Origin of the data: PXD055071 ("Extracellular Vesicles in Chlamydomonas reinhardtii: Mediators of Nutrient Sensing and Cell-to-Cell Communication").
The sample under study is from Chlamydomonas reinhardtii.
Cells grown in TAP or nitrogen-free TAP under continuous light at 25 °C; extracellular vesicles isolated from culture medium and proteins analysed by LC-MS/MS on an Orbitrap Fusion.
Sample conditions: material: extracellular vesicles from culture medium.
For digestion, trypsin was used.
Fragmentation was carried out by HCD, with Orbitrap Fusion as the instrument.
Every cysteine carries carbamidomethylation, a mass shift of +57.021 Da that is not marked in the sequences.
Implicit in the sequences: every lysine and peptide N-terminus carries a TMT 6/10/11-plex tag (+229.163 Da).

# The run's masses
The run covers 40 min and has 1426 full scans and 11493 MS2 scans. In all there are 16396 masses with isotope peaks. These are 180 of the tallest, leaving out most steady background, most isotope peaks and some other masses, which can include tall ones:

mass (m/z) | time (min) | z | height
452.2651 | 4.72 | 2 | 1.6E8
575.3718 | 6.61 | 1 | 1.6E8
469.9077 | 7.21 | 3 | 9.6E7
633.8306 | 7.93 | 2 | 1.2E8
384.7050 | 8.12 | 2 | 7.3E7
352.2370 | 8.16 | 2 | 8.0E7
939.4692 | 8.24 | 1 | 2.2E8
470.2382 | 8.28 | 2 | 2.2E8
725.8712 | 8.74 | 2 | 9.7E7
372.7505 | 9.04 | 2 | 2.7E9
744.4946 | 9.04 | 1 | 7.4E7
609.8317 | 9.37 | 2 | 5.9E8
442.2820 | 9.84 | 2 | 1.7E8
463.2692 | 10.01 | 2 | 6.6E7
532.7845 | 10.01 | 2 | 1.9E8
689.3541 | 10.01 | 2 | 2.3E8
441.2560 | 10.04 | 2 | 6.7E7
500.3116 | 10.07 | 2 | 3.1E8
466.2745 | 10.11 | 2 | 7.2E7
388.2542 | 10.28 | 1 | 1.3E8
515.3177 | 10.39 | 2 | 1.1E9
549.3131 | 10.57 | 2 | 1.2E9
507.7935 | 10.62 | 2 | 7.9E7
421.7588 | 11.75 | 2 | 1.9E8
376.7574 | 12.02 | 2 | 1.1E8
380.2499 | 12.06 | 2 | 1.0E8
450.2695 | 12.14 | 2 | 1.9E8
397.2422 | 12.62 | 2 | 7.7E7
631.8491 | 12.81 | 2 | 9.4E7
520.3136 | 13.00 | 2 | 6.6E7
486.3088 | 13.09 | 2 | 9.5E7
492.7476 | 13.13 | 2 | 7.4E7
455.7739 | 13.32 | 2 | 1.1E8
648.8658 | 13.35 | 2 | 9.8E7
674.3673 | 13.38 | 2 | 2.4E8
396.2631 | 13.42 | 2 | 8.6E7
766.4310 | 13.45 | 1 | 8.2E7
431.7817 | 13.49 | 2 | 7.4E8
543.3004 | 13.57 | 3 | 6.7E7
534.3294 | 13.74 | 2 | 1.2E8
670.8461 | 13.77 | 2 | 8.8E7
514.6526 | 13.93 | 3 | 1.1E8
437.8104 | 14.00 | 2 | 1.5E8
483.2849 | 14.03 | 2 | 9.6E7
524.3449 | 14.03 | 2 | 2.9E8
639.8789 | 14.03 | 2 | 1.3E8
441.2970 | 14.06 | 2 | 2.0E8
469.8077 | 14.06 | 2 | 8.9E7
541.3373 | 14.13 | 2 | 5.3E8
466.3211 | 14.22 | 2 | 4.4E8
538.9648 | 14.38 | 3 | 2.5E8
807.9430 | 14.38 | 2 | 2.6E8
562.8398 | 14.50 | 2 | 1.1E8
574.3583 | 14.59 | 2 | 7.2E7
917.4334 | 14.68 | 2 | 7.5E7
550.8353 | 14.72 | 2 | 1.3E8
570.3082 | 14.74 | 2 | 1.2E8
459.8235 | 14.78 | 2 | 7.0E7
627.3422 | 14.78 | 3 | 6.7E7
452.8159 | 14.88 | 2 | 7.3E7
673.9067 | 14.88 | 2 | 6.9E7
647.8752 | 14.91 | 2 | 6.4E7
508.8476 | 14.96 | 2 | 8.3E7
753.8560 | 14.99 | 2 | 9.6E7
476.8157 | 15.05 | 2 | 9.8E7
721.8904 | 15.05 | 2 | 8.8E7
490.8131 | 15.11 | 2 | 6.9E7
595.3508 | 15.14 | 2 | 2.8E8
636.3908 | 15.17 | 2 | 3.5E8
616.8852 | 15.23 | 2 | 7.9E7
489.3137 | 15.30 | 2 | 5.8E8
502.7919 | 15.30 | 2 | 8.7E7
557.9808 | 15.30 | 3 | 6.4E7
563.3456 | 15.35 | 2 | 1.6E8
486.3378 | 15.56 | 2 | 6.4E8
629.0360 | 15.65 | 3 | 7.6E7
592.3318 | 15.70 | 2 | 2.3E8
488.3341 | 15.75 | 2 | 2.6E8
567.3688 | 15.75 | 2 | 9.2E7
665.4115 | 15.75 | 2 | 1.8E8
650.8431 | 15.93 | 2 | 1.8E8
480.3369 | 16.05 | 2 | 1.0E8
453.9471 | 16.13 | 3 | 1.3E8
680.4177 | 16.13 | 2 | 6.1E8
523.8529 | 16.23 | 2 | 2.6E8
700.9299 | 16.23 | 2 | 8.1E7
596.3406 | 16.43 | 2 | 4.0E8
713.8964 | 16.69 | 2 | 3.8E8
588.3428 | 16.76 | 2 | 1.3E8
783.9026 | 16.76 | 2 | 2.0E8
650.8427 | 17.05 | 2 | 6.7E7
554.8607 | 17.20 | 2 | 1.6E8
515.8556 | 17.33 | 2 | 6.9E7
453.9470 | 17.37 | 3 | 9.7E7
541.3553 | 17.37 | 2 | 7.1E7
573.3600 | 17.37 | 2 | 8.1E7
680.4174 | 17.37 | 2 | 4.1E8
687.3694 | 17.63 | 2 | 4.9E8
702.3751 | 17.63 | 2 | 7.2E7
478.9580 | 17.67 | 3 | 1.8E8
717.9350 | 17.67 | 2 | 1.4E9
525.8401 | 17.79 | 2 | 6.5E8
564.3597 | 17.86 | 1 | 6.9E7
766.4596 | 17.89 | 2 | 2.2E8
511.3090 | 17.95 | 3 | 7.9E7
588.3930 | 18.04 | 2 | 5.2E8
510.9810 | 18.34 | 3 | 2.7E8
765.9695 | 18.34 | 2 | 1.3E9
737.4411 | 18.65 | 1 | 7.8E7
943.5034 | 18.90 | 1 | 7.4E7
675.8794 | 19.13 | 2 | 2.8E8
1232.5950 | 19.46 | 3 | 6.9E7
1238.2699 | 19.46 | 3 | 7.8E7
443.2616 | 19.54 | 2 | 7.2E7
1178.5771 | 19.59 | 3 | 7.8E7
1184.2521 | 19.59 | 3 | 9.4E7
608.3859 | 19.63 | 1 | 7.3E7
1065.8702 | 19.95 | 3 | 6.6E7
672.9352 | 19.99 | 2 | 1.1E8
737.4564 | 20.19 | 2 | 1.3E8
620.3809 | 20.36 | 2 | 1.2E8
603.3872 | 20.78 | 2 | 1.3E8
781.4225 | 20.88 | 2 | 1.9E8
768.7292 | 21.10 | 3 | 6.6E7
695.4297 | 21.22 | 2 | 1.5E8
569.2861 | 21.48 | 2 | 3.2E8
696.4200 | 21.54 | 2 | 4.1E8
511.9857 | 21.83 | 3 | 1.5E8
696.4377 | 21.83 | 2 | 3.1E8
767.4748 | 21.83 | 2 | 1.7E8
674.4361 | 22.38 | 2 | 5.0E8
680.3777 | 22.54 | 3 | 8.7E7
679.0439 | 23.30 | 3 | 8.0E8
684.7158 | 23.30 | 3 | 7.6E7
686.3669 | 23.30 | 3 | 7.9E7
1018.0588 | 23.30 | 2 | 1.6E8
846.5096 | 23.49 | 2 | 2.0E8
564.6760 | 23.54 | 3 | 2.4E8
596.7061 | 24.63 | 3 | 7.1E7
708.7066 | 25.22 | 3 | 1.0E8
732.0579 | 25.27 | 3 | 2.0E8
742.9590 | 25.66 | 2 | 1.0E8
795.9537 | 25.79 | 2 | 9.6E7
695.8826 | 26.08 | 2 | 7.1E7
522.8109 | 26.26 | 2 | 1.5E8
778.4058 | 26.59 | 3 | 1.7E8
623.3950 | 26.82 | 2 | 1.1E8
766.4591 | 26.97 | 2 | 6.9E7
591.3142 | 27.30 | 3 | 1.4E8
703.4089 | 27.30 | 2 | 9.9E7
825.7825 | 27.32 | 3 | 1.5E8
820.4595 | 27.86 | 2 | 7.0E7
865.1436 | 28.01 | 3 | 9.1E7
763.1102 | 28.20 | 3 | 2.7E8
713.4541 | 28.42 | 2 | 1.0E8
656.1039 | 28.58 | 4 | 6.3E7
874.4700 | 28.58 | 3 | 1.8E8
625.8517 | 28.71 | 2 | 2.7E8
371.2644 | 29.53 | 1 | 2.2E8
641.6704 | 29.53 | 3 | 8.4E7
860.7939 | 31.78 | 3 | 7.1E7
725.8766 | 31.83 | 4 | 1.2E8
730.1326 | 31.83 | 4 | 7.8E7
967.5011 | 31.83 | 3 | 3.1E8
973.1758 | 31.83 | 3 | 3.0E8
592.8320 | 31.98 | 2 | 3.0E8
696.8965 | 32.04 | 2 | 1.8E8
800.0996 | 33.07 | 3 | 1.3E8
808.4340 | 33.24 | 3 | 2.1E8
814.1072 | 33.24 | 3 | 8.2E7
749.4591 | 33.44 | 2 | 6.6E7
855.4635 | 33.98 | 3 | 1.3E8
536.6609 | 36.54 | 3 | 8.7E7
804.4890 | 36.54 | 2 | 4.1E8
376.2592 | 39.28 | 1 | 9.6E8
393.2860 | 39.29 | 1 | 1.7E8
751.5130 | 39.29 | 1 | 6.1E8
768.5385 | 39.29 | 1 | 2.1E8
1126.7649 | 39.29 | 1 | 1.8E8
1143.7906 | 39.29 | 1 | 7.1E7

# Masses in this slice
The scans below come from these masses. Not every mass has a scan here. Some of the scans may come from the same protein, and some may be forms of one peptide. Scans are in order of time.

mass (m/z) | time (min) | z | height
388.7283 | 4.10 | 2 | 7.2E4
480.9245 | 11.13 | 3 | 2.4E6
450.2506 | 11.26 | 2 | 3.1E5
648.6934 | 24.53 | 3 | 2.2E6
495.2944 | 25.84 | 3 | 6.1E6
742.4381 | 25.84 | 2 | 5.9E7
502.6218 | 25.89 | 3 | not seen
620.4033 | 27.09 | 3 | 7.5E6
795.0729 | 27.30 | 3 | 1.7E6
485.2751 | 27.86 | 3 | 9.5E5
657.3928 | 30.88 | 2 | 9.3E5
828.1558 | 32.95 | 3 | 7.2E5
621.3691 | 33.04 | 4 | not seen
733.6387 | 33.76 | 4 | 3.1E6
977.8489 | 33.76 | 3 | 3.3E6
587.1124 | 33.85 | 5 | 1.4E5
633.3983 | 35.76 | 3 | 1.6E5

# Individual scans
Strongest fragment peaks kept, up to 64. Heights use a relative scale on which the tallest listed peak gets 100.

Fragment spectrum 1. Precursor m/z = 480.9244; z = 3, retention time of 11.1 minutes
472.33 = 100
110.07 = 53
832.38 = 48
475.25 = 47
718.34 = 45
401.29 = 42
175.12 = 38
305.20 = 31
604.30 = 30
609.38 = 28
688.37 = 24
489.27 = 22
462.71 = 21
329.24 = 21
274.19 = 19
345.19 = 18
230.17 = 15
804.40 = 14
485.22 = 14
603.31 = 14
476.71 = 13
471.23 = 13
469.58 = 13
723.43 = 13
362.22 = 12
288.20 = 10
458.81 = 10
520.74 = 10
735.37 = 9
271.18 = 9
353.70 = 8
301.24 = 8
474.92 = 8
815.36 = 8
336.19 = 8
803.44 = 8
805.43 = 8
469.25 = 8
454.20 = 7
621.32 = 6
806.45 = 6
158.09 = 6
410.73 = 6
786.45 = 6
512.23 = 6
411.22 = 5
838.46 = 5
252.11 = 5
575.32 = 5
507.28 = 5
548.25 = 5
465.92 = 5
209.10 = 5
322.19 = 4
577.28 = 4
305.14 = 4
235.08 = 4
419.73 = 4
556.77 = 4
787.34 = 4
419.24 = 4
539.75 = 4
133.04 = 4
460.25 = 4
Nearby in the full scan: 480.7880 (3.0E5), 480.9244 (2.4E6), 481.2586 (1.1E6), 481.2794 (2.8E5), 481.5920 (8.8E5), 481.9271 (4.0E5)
Matched peaks: y4 at 472.33; imm(H) at 110.07; b5 at 832.38; prec-17^3 at 475.25; b4 at 718.34; y3 at 401.29; y1 at 175.12; y5^2 at 305.20; y5 at 609.38; b2 at 489.27; b1 at 329.24; whole tag at 230.17; b6^2 at 485.22; b3 at 603.31; b6-17^2 at 476.71; y6 at 723.43; y6^2 at 362.22; y2 at 288.20; b7^2 at 520.74; y2-17 at 271.18; y6-17^2 at 353.70; a1 at 301.24; prec-18^3 at 474.92; b5-17 at 815.36; y1-17 at 158.09; b7-17^2 at 512.23; y7-17^2 at 411.22; y7 at 838.46; int(NH) at 252.11; a3 at 575.32; y9-17^2 at 548.25; int(HA) at 209.10; int(HAL) at 322.19; b8^2 at 577.28; y7^2 at 419.73; y9^2 at 556.77; imm(C(cam)) at 133.04
Candidate sequences:
1. VCNN(+0.98)NHALIR: 95%

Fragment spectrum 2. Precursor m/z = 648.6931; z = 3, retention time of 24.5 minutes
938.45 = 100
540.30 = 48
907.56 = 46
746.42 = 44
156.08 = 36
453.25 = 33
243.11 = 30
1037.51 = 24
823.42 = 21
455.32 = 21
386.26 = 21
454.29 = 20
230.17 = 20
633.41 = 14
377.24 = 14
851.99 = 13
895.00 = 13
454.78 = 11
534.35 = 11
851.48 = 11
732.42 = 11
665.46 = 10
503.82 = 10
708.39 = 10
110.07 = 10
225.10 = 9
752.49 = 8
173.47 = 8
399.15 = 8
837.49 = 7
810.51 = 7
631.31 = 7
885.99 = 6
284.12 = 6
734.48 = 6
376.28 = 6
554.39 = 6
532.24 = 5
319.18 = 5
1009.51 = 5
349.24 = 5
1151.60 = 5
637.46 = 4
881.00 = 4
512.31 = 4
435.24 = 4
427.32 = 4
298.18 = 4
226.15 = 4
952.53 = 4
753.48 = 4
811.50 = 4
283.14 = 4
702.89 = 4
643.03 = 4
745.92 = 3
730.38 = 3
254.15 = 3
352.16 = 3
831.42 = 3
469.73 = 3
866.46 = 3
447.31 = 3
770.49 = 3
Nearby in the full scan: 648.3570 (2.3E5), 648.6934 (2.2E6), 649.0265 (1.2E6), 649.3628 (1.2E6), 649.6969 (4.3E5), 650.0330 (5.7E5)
Matched peaks: b6 at 938.45; b2 at 540.30; y6 at 907.56; b9^2 at 746.42; y1 at 156.08; y4 at 453.25; y2 at 243.11; b7 at 1037.51; b5 at 823.42; int(PK) at 455.32; whole tag at 230.17; b1 at 377.24; b11^2 M+1 at 851.99; b12^2 at 895.00; b11^2 at 851.48; int(PKPL) at 665.46; y7^2 at 503.82; b4 at 708.39; imm(H) at 110.07; y2-18 at 225.10; int(PKPLS) at 752.49; int(PADD) at 399.15; y5 at 810.51; b12-18^2 at 885.99; int(PAD) at 284.12; int(VPK) at 554.39; a1 at 349.24; a2 at 512.31; y4-18 at 435.24; int(PK-28) at 427.32; int(PLS) at 298.18; y11^2 at 702.89
Candidate sequences:
1. FYPADDVPKPLSH: 99%

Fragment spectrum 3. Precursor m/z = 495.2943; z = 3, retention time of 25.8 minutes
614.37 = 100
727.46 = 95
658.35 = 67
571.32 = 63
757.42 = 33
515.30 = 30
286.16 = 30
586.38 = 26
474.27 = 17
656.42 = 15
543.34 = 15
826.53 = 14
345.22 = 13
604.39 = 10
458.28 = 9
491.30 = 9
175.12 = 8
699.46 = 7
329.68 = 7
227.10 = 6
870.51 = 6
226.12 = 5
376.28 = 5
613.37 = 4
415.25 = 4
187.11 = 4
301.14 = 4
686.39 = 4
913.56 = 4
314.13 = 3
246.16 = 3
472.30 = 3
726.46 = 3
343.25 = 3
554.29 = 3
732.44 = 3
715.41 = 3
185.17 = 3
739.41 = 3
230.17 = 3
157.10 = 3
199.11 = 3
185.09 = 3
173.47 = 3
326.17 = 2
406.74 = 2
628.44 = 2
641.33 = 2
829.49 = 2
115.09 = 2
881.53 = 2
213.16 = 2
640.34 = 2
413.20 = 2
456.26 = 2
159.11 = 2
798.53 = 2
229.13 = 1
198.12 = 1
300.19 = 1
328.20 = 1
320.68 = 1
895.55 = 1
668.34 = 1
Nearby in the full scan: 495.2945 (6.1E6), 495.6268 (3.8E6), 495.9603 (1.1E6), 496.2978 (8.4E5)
Matched peaks: b4 at 614.37; b5 at 727.46; y6 at 658.35; y5 at 571.32; y7 at 757.42; b3 at 515.30; y5^2 at 286.16; a4 at 586.38; y4 at 474.27; b6 at 826.53; y3 at 345.22; b2 at 458.28; y1 at 175.12; a5 at 699.46; y6^2 at 329.68; int(PE) at 227.10; y8 at 870.51; int(VS) at 187.11; b7 at 913.56; int(SPE) at 314.13; y2 at 246.16; b1 at 343.25; y5-17 at 554.29; int(VL-28) at 185.17; y7-18 at 739.41; whole tag at 230.17; int(GV) at 157.10; int(PE-28) at 199.11; int(SP) at 185.09; int(PEV) at 326.17; int(VL) at 213.16; y6-18 at 640.34; int(VSPE) at 413.20; y4-18 at 456.26; int(VS-28) at 159.11; a6 at 798.53; y2-17 at 229.13; int(LVS) at 300.19; y3-17 at 328.20; y6-18^2 at 320.68; b7-18 at 895.55
Candidate sequences:
1. LDGVLVSPEVAR: 99%

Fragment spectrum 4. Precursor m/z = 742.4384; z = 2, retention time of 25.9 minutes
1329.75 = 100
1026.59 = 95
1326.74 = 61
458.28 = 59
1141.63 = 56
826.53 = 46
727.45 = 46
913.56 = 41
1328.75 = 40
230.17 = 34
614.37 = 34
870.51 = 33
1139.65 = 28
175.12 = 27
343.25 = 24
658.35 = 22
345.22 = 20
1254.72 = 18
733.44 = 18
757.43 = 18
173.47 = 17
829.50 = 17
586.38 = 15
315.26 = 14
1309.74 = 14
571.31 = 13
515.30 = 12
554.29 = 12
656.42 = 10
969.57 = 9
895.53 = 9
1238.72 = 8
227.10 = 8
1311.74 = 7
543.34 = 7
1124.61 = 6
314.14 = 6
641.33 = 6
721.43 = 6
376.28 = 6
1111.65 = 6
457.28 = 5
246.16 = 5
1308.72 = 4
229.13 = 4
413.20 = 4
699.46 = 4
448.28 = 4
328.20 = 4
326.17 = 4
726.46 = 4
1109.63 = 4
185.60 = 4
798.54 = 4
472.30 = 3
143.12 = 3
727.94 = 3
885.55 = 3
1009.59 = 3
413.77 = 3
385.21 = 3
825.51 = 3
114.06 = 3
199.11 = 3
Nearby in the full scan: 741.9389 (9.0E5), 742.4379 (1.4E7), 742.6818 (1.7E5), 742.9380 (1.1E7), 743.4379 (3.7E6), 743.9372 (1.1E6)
Same neutral mass as scan 3, at another charge and at about the same time. Shared peaks include that scan's b7, y1, y2, y3, y5, y6, y7 and y8.
Matched peaks: y10 at 1026.59; b2 at 458.28; y11 at 1141.63; b6 at 826.53; b5 at 727.45; b7 at 913.56; whole tag at 230.17; b4 at 614.37; y8 at 870.51; b9 at 1139.65; y1 at 175.12; b1 at 343.25; y6 at 658.35; y3 at 345.22; prec-18^2 at 733.44; y7 at 757.43; a4 at 586.38; a1 at 315.26; y5 at 571.31; b3 at 515.30; y5-17 at 554.29; y9 at 969.57; b10 at 1238.72; int(PE) at 227.10; int(SPE) at 314.14; y6-17 at 641.33; a9 at 1111.65; y2 at 246.16; y2-17 at 229.13; int(VSPE) at 413.20; a5 at 699.46; y3-17 at 328.20; int(PEV) at 326.17; int(DGVL) at 385.21; int(PE-28) at 199.11
Candidate sequences:
1. LDGVLVSPEVAR: 99%

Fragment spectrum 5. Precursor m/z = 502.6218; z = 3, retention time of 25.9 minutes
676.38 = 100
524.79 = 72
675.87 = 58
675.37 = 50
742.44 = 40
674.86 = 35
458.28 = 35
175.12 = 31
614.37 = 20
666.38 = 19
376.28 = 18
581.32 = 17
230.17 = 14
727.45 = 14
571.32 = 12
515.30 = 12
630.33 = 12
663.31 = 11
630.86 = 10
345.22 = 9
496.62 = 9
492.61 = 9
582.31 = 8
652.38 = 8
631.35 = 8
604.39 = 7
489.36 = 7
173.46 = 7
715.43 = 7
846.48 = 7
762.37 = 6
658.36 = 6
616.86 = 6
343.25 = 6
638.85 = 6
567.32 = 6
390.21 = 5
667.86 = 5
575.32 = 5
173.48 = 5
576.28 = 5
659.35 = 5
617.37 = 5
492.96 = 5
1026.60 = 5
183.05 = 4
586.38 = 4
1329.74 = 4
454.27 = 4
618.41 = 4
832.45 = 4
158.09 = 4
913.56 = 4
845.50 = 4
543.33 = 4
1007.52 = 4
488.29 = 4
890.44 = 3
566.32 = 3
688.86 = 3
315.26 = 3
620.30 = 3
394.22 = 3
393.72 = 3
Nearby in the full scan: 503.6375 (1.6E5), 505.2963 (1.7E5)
Relative to scan 4, this peptide measures about 21.98 Da heavier. The peaks in common include scan 4's b1, b2, b3, b4, b5, b7, y1 and y3.
Matched peaks: y10^2 at 524.79; b2 at 458.28; y1 at 175.12; b4 at 614.37; whole tag at 230.17; b5 at 727.45; b3 at 515.30; y6-17 at 663.31; y3 at 345.22; prec-18^3 at 496.62; y11^2 at 582.31; y7-17 at 762.37; b1 at 343.25; y7^2 at 390.21; y5-17 at 576.28; a4 at 586.38; y1-17 at 158.09; b7 at 913.56; a1 at 315.26
Candidate sequences:
1. LDGVLVSPEVAR, carrying a sodium ion in place of a proton (+21.982 Da) at an undetermined site: 90%

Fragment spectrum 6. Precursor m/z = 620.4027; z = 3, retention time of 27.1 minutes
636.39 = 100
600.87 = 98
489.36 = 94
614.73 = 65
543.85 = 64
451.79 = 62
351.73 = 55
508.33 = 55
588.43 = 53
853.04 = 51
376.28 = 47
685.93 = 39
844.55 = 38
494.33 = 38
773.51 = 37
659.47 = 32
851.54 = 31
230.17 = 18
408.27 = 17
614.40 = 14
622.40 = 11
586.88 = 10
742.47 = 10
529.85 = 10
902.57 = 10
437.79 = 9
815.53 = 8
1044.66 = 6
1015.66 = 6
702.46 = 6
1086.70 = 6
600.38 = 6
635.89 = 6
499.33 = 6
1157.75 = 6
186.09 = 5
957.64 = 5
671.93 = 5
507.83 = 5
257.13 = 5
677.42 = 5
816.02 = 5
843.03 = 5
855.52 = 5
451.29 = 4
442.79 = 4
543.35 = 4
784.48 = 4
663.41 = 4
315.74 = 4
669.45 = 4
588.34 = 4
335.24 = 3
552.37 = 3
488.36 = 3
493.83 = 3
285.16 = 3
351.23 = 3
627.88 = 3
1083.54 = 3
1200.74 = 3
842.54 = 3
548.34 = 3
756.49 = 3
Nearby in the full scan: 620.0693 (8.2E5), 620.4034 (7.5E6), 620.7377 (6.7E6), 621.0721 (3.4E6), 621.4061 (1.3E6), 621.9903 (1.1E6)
Matched peaks: b8^2 at 636.39; b7^2 at 600.87; y2 at 489.36; prec-17^3 at 614.73; b6^2 at 543.85; b4^2 at 451.79; b2^2 at 351.73; b5^2 at 508.33; y3 at 588.43; y1 at 376.28; b9^2 at 685.93; y6 at 844.55; y5 at 773.51; y4 at 659.47; whole tag at 230.17; b3^2 at 408.27; prec-18^3 at 614.40; b10^2 at 742.47; b4 at 902.57; y8 at 1044.66; b5 at 1015.66; b2 at 702.46; b6 at 1086.70; b5-18^2 at 499.33; y9 at 1157.75; int(AN) at 186.09; y7 at 957.64; int(ANA) at 257.13; b9-17^2 at 677.42; b4-18^2 at 442.79; int(NAV) at 285.16; b8-17^2 at 627.88; b7 at 1200.74; y5-17 at 756.49
Candidate sequences:
1. KDLSIANAVLK: 99%

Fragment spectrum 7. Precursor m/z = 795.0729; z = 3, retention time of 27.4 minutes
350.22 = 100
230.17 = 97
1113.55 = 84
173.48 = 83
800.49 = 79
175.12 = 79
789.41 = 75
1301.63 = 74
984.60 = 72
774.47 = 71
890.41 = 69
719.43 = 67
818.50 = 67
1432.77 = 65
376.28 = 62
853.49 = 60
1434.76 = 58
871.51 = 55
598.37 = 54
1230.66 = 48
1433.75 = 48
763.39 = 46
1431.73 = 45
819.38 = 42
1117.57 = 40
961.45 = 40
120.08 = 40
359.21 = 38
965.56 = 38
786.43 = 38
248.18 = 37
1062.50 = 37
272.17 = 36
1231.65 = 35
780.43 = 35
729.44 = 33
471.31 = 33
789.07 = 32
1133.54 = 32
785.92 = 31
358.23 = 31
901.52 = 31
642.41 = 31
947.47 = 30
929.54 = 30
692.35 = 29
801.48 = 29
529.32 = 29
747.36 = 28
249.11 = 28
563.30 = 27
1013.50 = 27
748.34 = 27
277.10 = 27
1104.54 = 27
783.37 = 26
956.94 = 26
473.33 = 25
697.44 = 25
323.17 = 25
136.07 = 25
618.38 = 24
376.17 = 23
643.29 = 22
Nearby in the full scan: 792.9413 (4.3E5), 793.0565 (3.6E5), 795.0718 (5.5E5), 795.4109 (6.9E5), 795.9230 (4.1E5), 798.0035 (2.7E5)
Matched peaks: y6^2 at 350.22; whole tag at 230.17; b5-18 at 800.49; y1 at 175.12; prec-17^3 at 789.41; b4 at 719.43; b5 at 818.50; imm(F) at 120.08; b6 at 965.56; y2 at 272.17; b2 at 471.31; prec-18^3 at 789.07; b1 at 358.23; b5-17 at 801.48; y18^2 at 1013.50; y14^2 at 783.37; y17^2 at 956.94; b3 at 618.38
Candidate sequences:
1. QIFTVFGCSGNEDASIRPR: 99%

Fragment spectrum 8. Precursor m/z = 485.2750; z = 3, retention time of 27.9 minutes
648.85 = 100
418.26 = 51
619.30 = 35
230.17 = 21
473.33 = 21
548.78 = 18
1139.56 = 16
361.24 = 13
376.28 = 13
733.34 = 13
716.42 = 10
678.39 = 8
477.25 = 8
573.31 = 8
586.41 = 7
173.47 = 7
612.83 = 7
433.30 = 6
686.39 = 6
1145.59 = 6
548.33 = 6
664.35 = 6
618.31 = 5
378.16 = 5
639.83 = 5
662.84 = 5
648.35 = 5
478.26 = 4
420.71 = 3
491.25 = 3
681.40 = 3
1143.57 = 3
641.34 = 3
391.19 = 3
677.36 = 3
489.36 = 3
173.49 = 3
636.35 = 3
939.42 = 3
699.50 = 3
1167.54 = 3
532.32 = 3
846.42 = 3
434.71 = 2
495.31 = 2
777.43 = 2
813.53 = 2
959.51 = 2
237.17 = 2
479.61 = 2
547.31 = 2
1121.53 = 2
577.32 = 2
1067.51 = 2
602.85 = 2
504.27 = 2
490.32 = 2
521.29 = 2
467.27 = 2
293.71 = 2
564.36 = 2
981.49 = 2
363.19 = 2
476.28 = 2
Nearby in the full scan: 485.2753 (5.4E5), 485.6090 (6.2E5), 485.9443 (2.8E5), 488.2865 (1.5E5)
Matched peaks: no assignments
Candidate sequences: no peptide assigned

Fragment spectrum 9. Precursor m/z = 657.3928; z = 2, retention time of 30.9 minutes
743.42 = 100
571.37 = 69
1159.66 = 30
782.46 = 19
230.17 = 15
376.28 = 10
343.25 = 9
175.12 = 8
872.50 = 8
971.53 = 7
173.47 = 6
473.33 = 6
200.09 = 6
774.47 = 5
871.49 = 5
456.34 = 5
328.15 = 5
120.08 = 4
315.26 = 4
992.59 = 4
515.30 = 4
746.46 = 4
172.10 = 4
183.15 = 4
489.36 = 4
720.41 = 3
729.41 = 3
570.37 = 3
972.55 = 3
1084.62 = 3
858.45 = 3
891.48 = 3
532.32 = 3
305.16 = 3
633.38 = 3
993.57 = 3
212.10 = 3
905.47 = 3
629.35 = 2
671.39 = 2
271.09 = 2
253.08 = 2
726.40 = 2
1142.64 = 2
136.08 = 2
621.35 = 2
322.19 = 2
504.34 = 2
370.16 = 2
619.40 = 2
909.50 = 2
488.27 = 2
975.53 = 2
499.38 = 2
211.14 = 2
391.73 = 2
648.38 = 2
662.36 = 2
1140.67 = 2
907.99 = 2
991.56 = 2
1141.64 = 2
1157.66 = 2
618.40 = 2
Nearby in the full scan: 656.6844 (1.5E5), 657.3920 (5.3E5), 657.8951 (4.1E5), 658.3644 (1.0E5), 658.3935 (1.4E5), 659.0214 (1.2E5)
Matched peaks: y6 at 743.42; b3 at 571.37; b5 at 782.46; whole tag at 230.17; b1 at 343.25; y1 at 175.12; y8 at 971.53; b2 at 456.34; imm(F) at 120.08; a1 at 315.26; b7 at 992.59; y4-17 at 515.30; int(PL-28) at 183.15; y7 at 858.45; y4 at 532.32; y2-17 at 305.16; int(PN) at 212.10; y5-17 at 629.35; y6-17 at 726.40; y2 at 322.19; int(PL) at 211.14; prec-18^2 at 648.38
Candidate sequences:
1. LLDPNPLFR: 95%

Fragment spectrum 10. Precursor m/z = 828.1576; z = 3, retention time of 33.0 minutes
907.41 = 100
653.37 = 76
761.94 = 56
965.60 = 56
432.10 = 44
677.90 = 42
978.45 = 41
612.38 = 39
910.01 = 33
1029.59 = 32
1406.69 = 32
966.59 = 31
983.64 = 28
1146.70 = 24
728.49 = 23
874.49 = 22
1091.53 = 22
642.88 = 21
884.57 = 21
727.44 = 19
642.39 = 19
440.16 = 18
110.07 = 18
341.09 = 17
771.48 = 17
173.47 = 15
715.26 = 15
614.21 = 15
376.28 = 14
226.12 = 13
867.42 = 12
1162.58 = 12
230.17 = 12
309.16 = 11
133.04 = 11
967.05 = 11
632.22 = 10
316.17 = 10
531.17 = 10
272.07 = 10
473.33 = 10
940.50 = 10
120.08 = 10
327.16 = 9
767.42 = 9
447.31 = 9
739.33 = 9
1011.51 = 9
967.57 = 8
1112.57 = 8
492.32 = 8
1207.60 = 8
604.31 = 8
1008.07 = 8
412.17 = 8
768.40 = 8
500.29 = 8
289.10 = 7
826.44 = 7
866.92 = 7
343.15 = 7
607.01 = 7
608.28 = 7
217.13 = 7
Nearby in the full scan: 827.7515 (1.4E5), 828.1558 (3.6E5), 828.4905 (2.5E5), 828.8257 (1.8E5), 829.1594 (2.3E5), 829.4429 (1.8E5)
Matched peaks: y8-64 at 965.60; b10^2 at 677.90; y8 at 1029.59; b7 at 983.64; b8 at 1146.70; y5 at 728.49; b6 at 884.57; b11^2 at 727.44; imm(H) at 110.07; b5 at 771.48; y1 at 376.28; whole tag at 230.17; y2 at 447.31
Candidate sequences:
1. VLTEVIVYHAVPGM(+15.99)PLAAK: 99%

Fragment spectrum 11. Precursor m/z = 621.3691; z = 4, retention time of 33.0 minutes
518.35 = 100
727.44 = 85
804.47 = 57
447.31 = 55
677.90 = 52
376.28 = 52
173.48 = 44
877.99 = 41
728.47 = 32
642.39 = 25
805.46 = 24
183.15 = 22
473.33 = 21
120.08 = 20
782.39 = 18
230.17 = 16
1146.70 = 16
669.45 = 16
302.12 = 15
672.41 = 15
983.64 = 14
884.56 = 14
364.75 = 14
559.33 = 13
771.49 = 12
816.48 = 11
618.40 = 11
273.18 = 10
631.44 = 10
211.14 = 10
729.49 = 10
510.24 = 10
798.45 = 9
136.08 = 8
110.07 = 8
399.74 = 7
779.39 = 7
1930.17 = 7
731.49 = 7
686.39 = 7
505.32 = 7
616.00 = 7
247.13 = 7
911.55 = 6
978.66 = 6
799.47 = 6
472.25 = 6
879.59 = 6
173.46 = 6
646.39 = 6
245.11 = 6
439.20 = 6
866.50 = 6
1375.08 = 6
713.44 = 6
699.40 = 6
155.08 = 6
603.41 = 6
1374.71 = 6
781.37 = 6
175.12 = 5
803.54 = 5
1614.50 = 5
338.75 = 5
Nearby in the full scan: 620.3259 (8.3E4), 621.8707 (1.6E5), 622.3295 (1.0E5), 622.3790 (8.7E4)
Same neutral mass as scan 10, in a different charge state and at about the same time. Shared peaks include scan 10's b5, b6, b7, b8, b10^2, b11^2, y1 and y2.
Matched peaks: y3 at 518.35; b11^2 at 727.44; b13^2 at 804.47; y2 at 447.31; b10^2 at 677.90; y1 at 376.28; b14^2 at 877.99; b9^2 at 642.39; int(PL-28) at 183.15; whole tag at 230.17; b8 at 1146.70; int(PGM(+15.99)) at 302.12; b4 at 672.41; b7 at 983.64; b6 at 884.56; y5^2 at 364.75; b5 at 771.49; y4 at 631.44; int(PL) at 211.14; imm(Y) at 136.08; imm(H) at 110.07; int(PG) at 155.08
Candidate sequences:
1. VLTEVIVYHAVPGM(+15.99)PLAAK: 99%

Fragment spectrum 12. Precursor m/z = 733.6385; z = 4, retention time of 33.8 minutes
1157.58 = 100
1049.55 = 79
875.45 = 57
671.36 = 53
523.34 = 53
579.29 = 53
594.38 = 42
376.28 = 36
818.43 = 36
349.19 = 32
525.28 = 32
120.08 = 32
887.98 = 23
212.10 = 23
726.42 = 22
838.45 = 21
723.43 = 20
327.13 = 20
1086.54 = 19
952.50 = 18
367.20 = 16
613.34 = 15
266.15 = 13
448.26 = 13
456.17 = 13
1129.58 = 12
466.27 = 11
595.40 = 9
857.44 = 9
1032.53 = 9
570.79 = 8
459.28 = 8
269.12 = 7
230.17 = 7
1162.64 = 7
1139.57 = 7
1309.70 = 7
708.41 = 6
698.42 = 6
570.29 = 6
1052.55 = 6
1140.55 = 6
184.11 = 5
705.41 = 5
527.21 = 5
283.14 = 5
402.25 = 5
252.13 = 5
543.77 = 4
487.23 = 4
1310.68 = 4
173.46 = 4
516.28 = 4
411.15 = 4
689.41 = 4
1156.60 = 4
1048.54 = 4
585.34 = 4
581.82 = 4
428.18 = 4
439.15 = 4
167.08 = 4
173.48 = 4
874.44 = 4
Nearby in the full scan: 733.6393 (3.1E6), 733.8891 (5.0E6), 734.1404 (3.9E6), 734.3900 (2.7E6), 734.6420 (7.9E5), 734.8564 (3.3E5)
Matched peaks: b10 at 1157.58; y7 at 1049.55; b7 at 875.45; b5 at 671.36; y2 at 523.34; y3 at 594.38; y1 at 376.28; b6 at 818.43; y7^2 at 525.28; imm(F) at 120.08; y14^2 at 887.98; int(PN) at 212.10; y5 at 838.45; y4 at 723.43; int(PND) at 327.13; b9 at 1086.54; y6 at 952.50; int(PPAT) at 367.20; int(PPATVF) at 613.34; int(APP) at 266.15; int(PNDE) at 456.17; a10 at 1129.58; int(PPATV) at 466.27; b7-18 at 857.44; y7-17 at 1032.53; b3 at 459.28; int(GPN) at 269.12; whole tag at 230.17; y8 at 1162.64; b10-18 at 1139.57; y9 at 1309.70; b10-17 at 1140.55; int(PN-28) at 184.11; y4-18 at 705.41; int(PNDEA) at 527.21; int(PNA) at 283.14; b2 at 402.25; int(PATVF) at 516.28; y8^2 at 581.82
Candidate sequences:
1. TAGPDFGPNAPPATVFLPNDEAFK: 99%

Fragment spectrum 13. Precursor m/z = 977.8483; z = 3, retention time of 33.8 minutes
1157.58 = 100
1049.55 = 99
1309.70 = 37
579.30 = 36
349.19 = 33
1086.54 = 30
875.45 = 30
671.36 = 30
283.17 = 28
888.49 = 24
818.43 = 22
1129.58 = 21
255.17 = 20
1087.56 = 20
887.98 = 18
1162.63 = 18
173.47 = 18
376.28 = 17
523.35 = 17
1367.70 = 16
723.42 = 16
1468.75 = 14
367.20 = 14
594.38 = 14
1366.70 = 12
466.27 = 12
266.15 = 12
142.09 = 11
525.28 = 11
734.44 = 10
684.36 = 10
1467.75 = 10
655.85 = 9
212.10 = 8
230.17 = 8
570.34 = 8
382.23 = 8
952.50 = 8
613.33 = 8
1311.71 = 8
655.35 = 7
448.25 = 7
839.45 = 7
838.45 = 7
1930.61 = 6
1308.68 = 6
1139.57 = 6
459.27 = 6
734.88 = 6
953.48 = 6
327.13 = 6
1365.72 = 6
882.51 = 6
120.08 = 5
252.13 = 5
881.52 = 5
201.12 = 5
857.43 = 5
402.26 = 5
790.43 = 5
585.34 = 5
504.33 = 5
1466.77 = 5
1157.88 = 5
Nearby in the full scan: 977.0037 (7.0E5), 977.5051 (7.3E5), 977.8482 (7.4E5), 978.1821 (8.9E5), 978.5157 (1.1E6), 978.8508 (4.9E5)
The same neutral mass as scan 12, at another charge and at about the same time. Shared peaks include that scan's y4, y5, y6, y7, y7^2, y8, y9 and y14^2.
Matched peaks: b10 at 1157.58; y7 at 1049.55; y9 at 1309.70; b9 at 1086.54; b7 at 875.45; b5 at 671.36; y14^2 M+1 at 888.49; b6 at 818.43; a10 at 1129.58; y14^2 at 887.98; y8 at 1162.63; y1 at 376.28; y2 at 523.35; y4 at 723.42; int(PPAT) at 367.20; y3 at 594.38; int(PPATV) at 466.27; int(APP) at 266.15; y7^2 at 525.28; y9^2 M+1 at 655.85; int(PN) at 212.10; whole tag at 230.17; y6 at 952.50; int(PPATVF) at 613.33; y9^2 at 655.35; y13^2 at 839.45; y5 at 838.45; b10-18 at 1139.57; b3 at 459.27; int(PND) at 327.13; imm(F) at 120.08; int(TV) at 201.12; b7-18 at 857.43; b2 at 402.26; a6 at 790.43
Candidate sequences:
1. TAGPDFGPNAPPATVFLPNDEAFK: 99%

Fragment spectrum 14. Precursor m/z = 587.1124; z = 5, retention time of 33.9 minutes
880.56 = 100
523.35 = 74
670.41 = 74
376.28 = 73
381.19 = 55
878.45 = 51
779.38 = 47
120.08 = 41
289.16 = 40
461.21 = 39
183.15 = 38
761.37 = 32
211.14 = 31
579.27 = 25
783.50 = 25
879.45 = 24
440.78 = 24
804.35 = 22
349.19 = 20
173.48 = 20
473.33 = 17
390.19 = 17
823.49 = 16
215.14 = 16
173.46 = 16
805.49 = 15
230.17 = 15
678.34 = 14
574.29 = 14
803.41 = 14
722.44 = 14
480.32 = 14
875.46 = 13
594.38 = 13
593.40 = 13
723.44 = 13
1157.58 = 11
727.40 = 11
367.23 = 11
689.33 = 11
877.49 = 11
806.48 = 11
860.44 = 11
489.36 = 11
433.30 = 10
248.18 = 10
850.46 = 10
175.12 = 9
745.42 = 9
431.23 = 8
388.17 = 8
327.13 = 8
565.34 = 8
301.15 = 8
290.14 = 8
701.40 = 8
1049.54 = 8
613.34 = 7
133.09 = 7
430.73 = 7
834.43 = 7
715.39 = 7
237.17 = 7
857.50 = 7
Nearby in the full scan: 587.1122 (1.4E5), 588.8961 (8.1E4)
The same neutral mass as scan 12, at another charge and at about the same time. The peaks in common include that scan's b7, b10, y1, y2, y3 and y7.
Matched peaks: y2 at 523.35; y1 at 376.28; imm(F) at 120.08; whole tag at 230.17; b7 at 875.46; y3 at 594.38; b10 at 1157.58; y7 at 1049.54
Candidate sequences:
1. TAGPDFGPNAPPATVFLPNDEAFK: 90%

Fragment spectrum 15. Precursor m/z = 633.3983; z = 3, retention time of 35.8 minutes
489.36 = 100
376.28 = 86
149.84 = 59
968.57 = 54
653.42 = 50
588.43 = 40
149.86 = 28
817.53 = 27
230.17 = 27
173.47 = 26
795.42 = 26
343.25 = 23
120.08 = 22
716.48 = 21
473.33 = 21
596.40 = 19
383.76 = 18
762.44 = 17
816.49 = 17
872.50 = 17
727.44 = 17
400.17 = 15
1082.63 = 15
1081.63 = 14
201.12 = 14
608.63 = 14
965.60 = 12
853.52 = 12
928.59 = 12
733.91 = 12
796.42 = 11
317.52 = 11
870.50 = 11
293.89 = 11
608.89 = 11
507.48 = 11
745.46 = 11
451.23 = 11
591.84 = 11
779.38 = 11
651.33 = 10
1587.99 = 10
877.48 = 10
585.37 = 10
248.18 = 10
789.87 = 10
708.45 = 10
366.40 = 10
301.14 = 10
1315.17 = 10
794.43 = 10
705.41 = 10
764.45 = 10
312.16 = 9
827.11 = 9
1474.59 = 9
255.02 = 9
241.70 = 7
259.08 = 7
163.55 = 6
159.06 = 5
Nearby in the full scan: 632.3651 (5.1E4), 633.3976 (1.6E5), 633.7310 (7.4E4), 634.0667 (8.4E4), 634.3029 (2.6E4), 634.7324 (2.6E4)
Matched peaks: y2 at 489.36; y1 at 376.28; b8 at 968.57; b5 at 653.42; y3 at 588.43; y5 at 817.53; whole tag at 230.17; b1 at 343.25; y4 at 716.48; b4 at 596.40; b9 M+1 at 1082.63; b9 at 1081.63; b7 at 853.52
Candidate sequences:
1. LPGVGISDITQVLK: 99%

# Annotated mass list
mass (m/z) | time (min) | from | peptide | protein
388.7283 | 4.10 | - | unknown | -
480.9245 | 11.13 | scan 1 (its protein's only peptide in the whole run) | VCNN(+0.98)NHALIR | Uncharacterized protein (A8JIE5) (rests on one peptide)
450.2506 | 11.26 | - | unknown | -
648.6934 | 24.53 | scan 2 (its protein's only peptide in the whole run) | FYPADDVPKPLSH | Uncharacterized protein (A8HP90) (rests on one peptide)
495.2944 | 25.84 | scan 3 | LDGVLVSPEVAR | FAS1 domain-containing protein (A0A2K3DP33)
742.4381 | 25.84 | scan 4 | LDGVLVSPEVAR | FAS1 domain-containing protein (A0A2K3DP33)
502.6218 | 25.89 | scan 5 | LDGVLVSPEVAR, carrying a sodium ion in place of a proton (+21.982 Da) at an undetermined site | FAS1 domain-containing protein (A0A2K3DP33)
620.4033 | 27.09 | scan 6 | KDLSIANAVLK | FAS1 domain-containing protein (A0A2K3DP33)
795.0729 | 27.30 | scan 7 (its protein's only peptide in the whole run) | QIFTVFGCSGNEDASIRPR | Mur ligase central domain-containing protein (A0A2K3D404) (rests on one peptide)
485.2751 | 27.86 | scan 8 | unknown | -
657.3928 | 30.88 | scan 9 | LLDPNPLFR | cGMP-dependent protein kinase (A0A2K3DZH4)
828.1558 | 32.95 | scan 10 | VLTEVIVYHAVPGM(+15.99)PLAAK | FAS1 domain-containing protein (A0A2K3DP33)
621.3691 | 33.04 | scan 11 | VLTEVIVYHAVPGM(+15.99)PLAAK | FAS1 domain-containing protein (A0A2K3DP33)
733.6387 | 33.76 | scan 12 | TAGPDFGPNAPPATVFLPNDEAFK | FAS1 domain-containing protein (A0A2K3DP33)
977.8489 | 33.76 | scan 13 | TAGPDFGPNAPPATVFLPNDEAFK | FAS1 domain-containing protein (A0A2K3DP33)
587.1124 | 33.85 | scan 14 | TAGPDFGPNAPPATVFLPNDEAFK | FAS1 domain-containing protein (A0A2K3DP33)
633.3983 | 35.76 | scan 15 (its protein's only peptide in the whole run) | LPGVGISDITQVLK | Plastid lipid-associated protein/fibrillin conserved domain-containing protein (A8IJK0) (rests on one peptide)

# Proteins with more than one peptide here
- Scans 3, 4, 5, 6, 10, 11, 12, 13 and 14: 4 peptides of FAS1 domain-containing protein (CHLRE_06g278170v5, A0A2K3DP33). These scans cover residues 64-74, 76-99, 119-137 and 730-741 of its 1299 residues.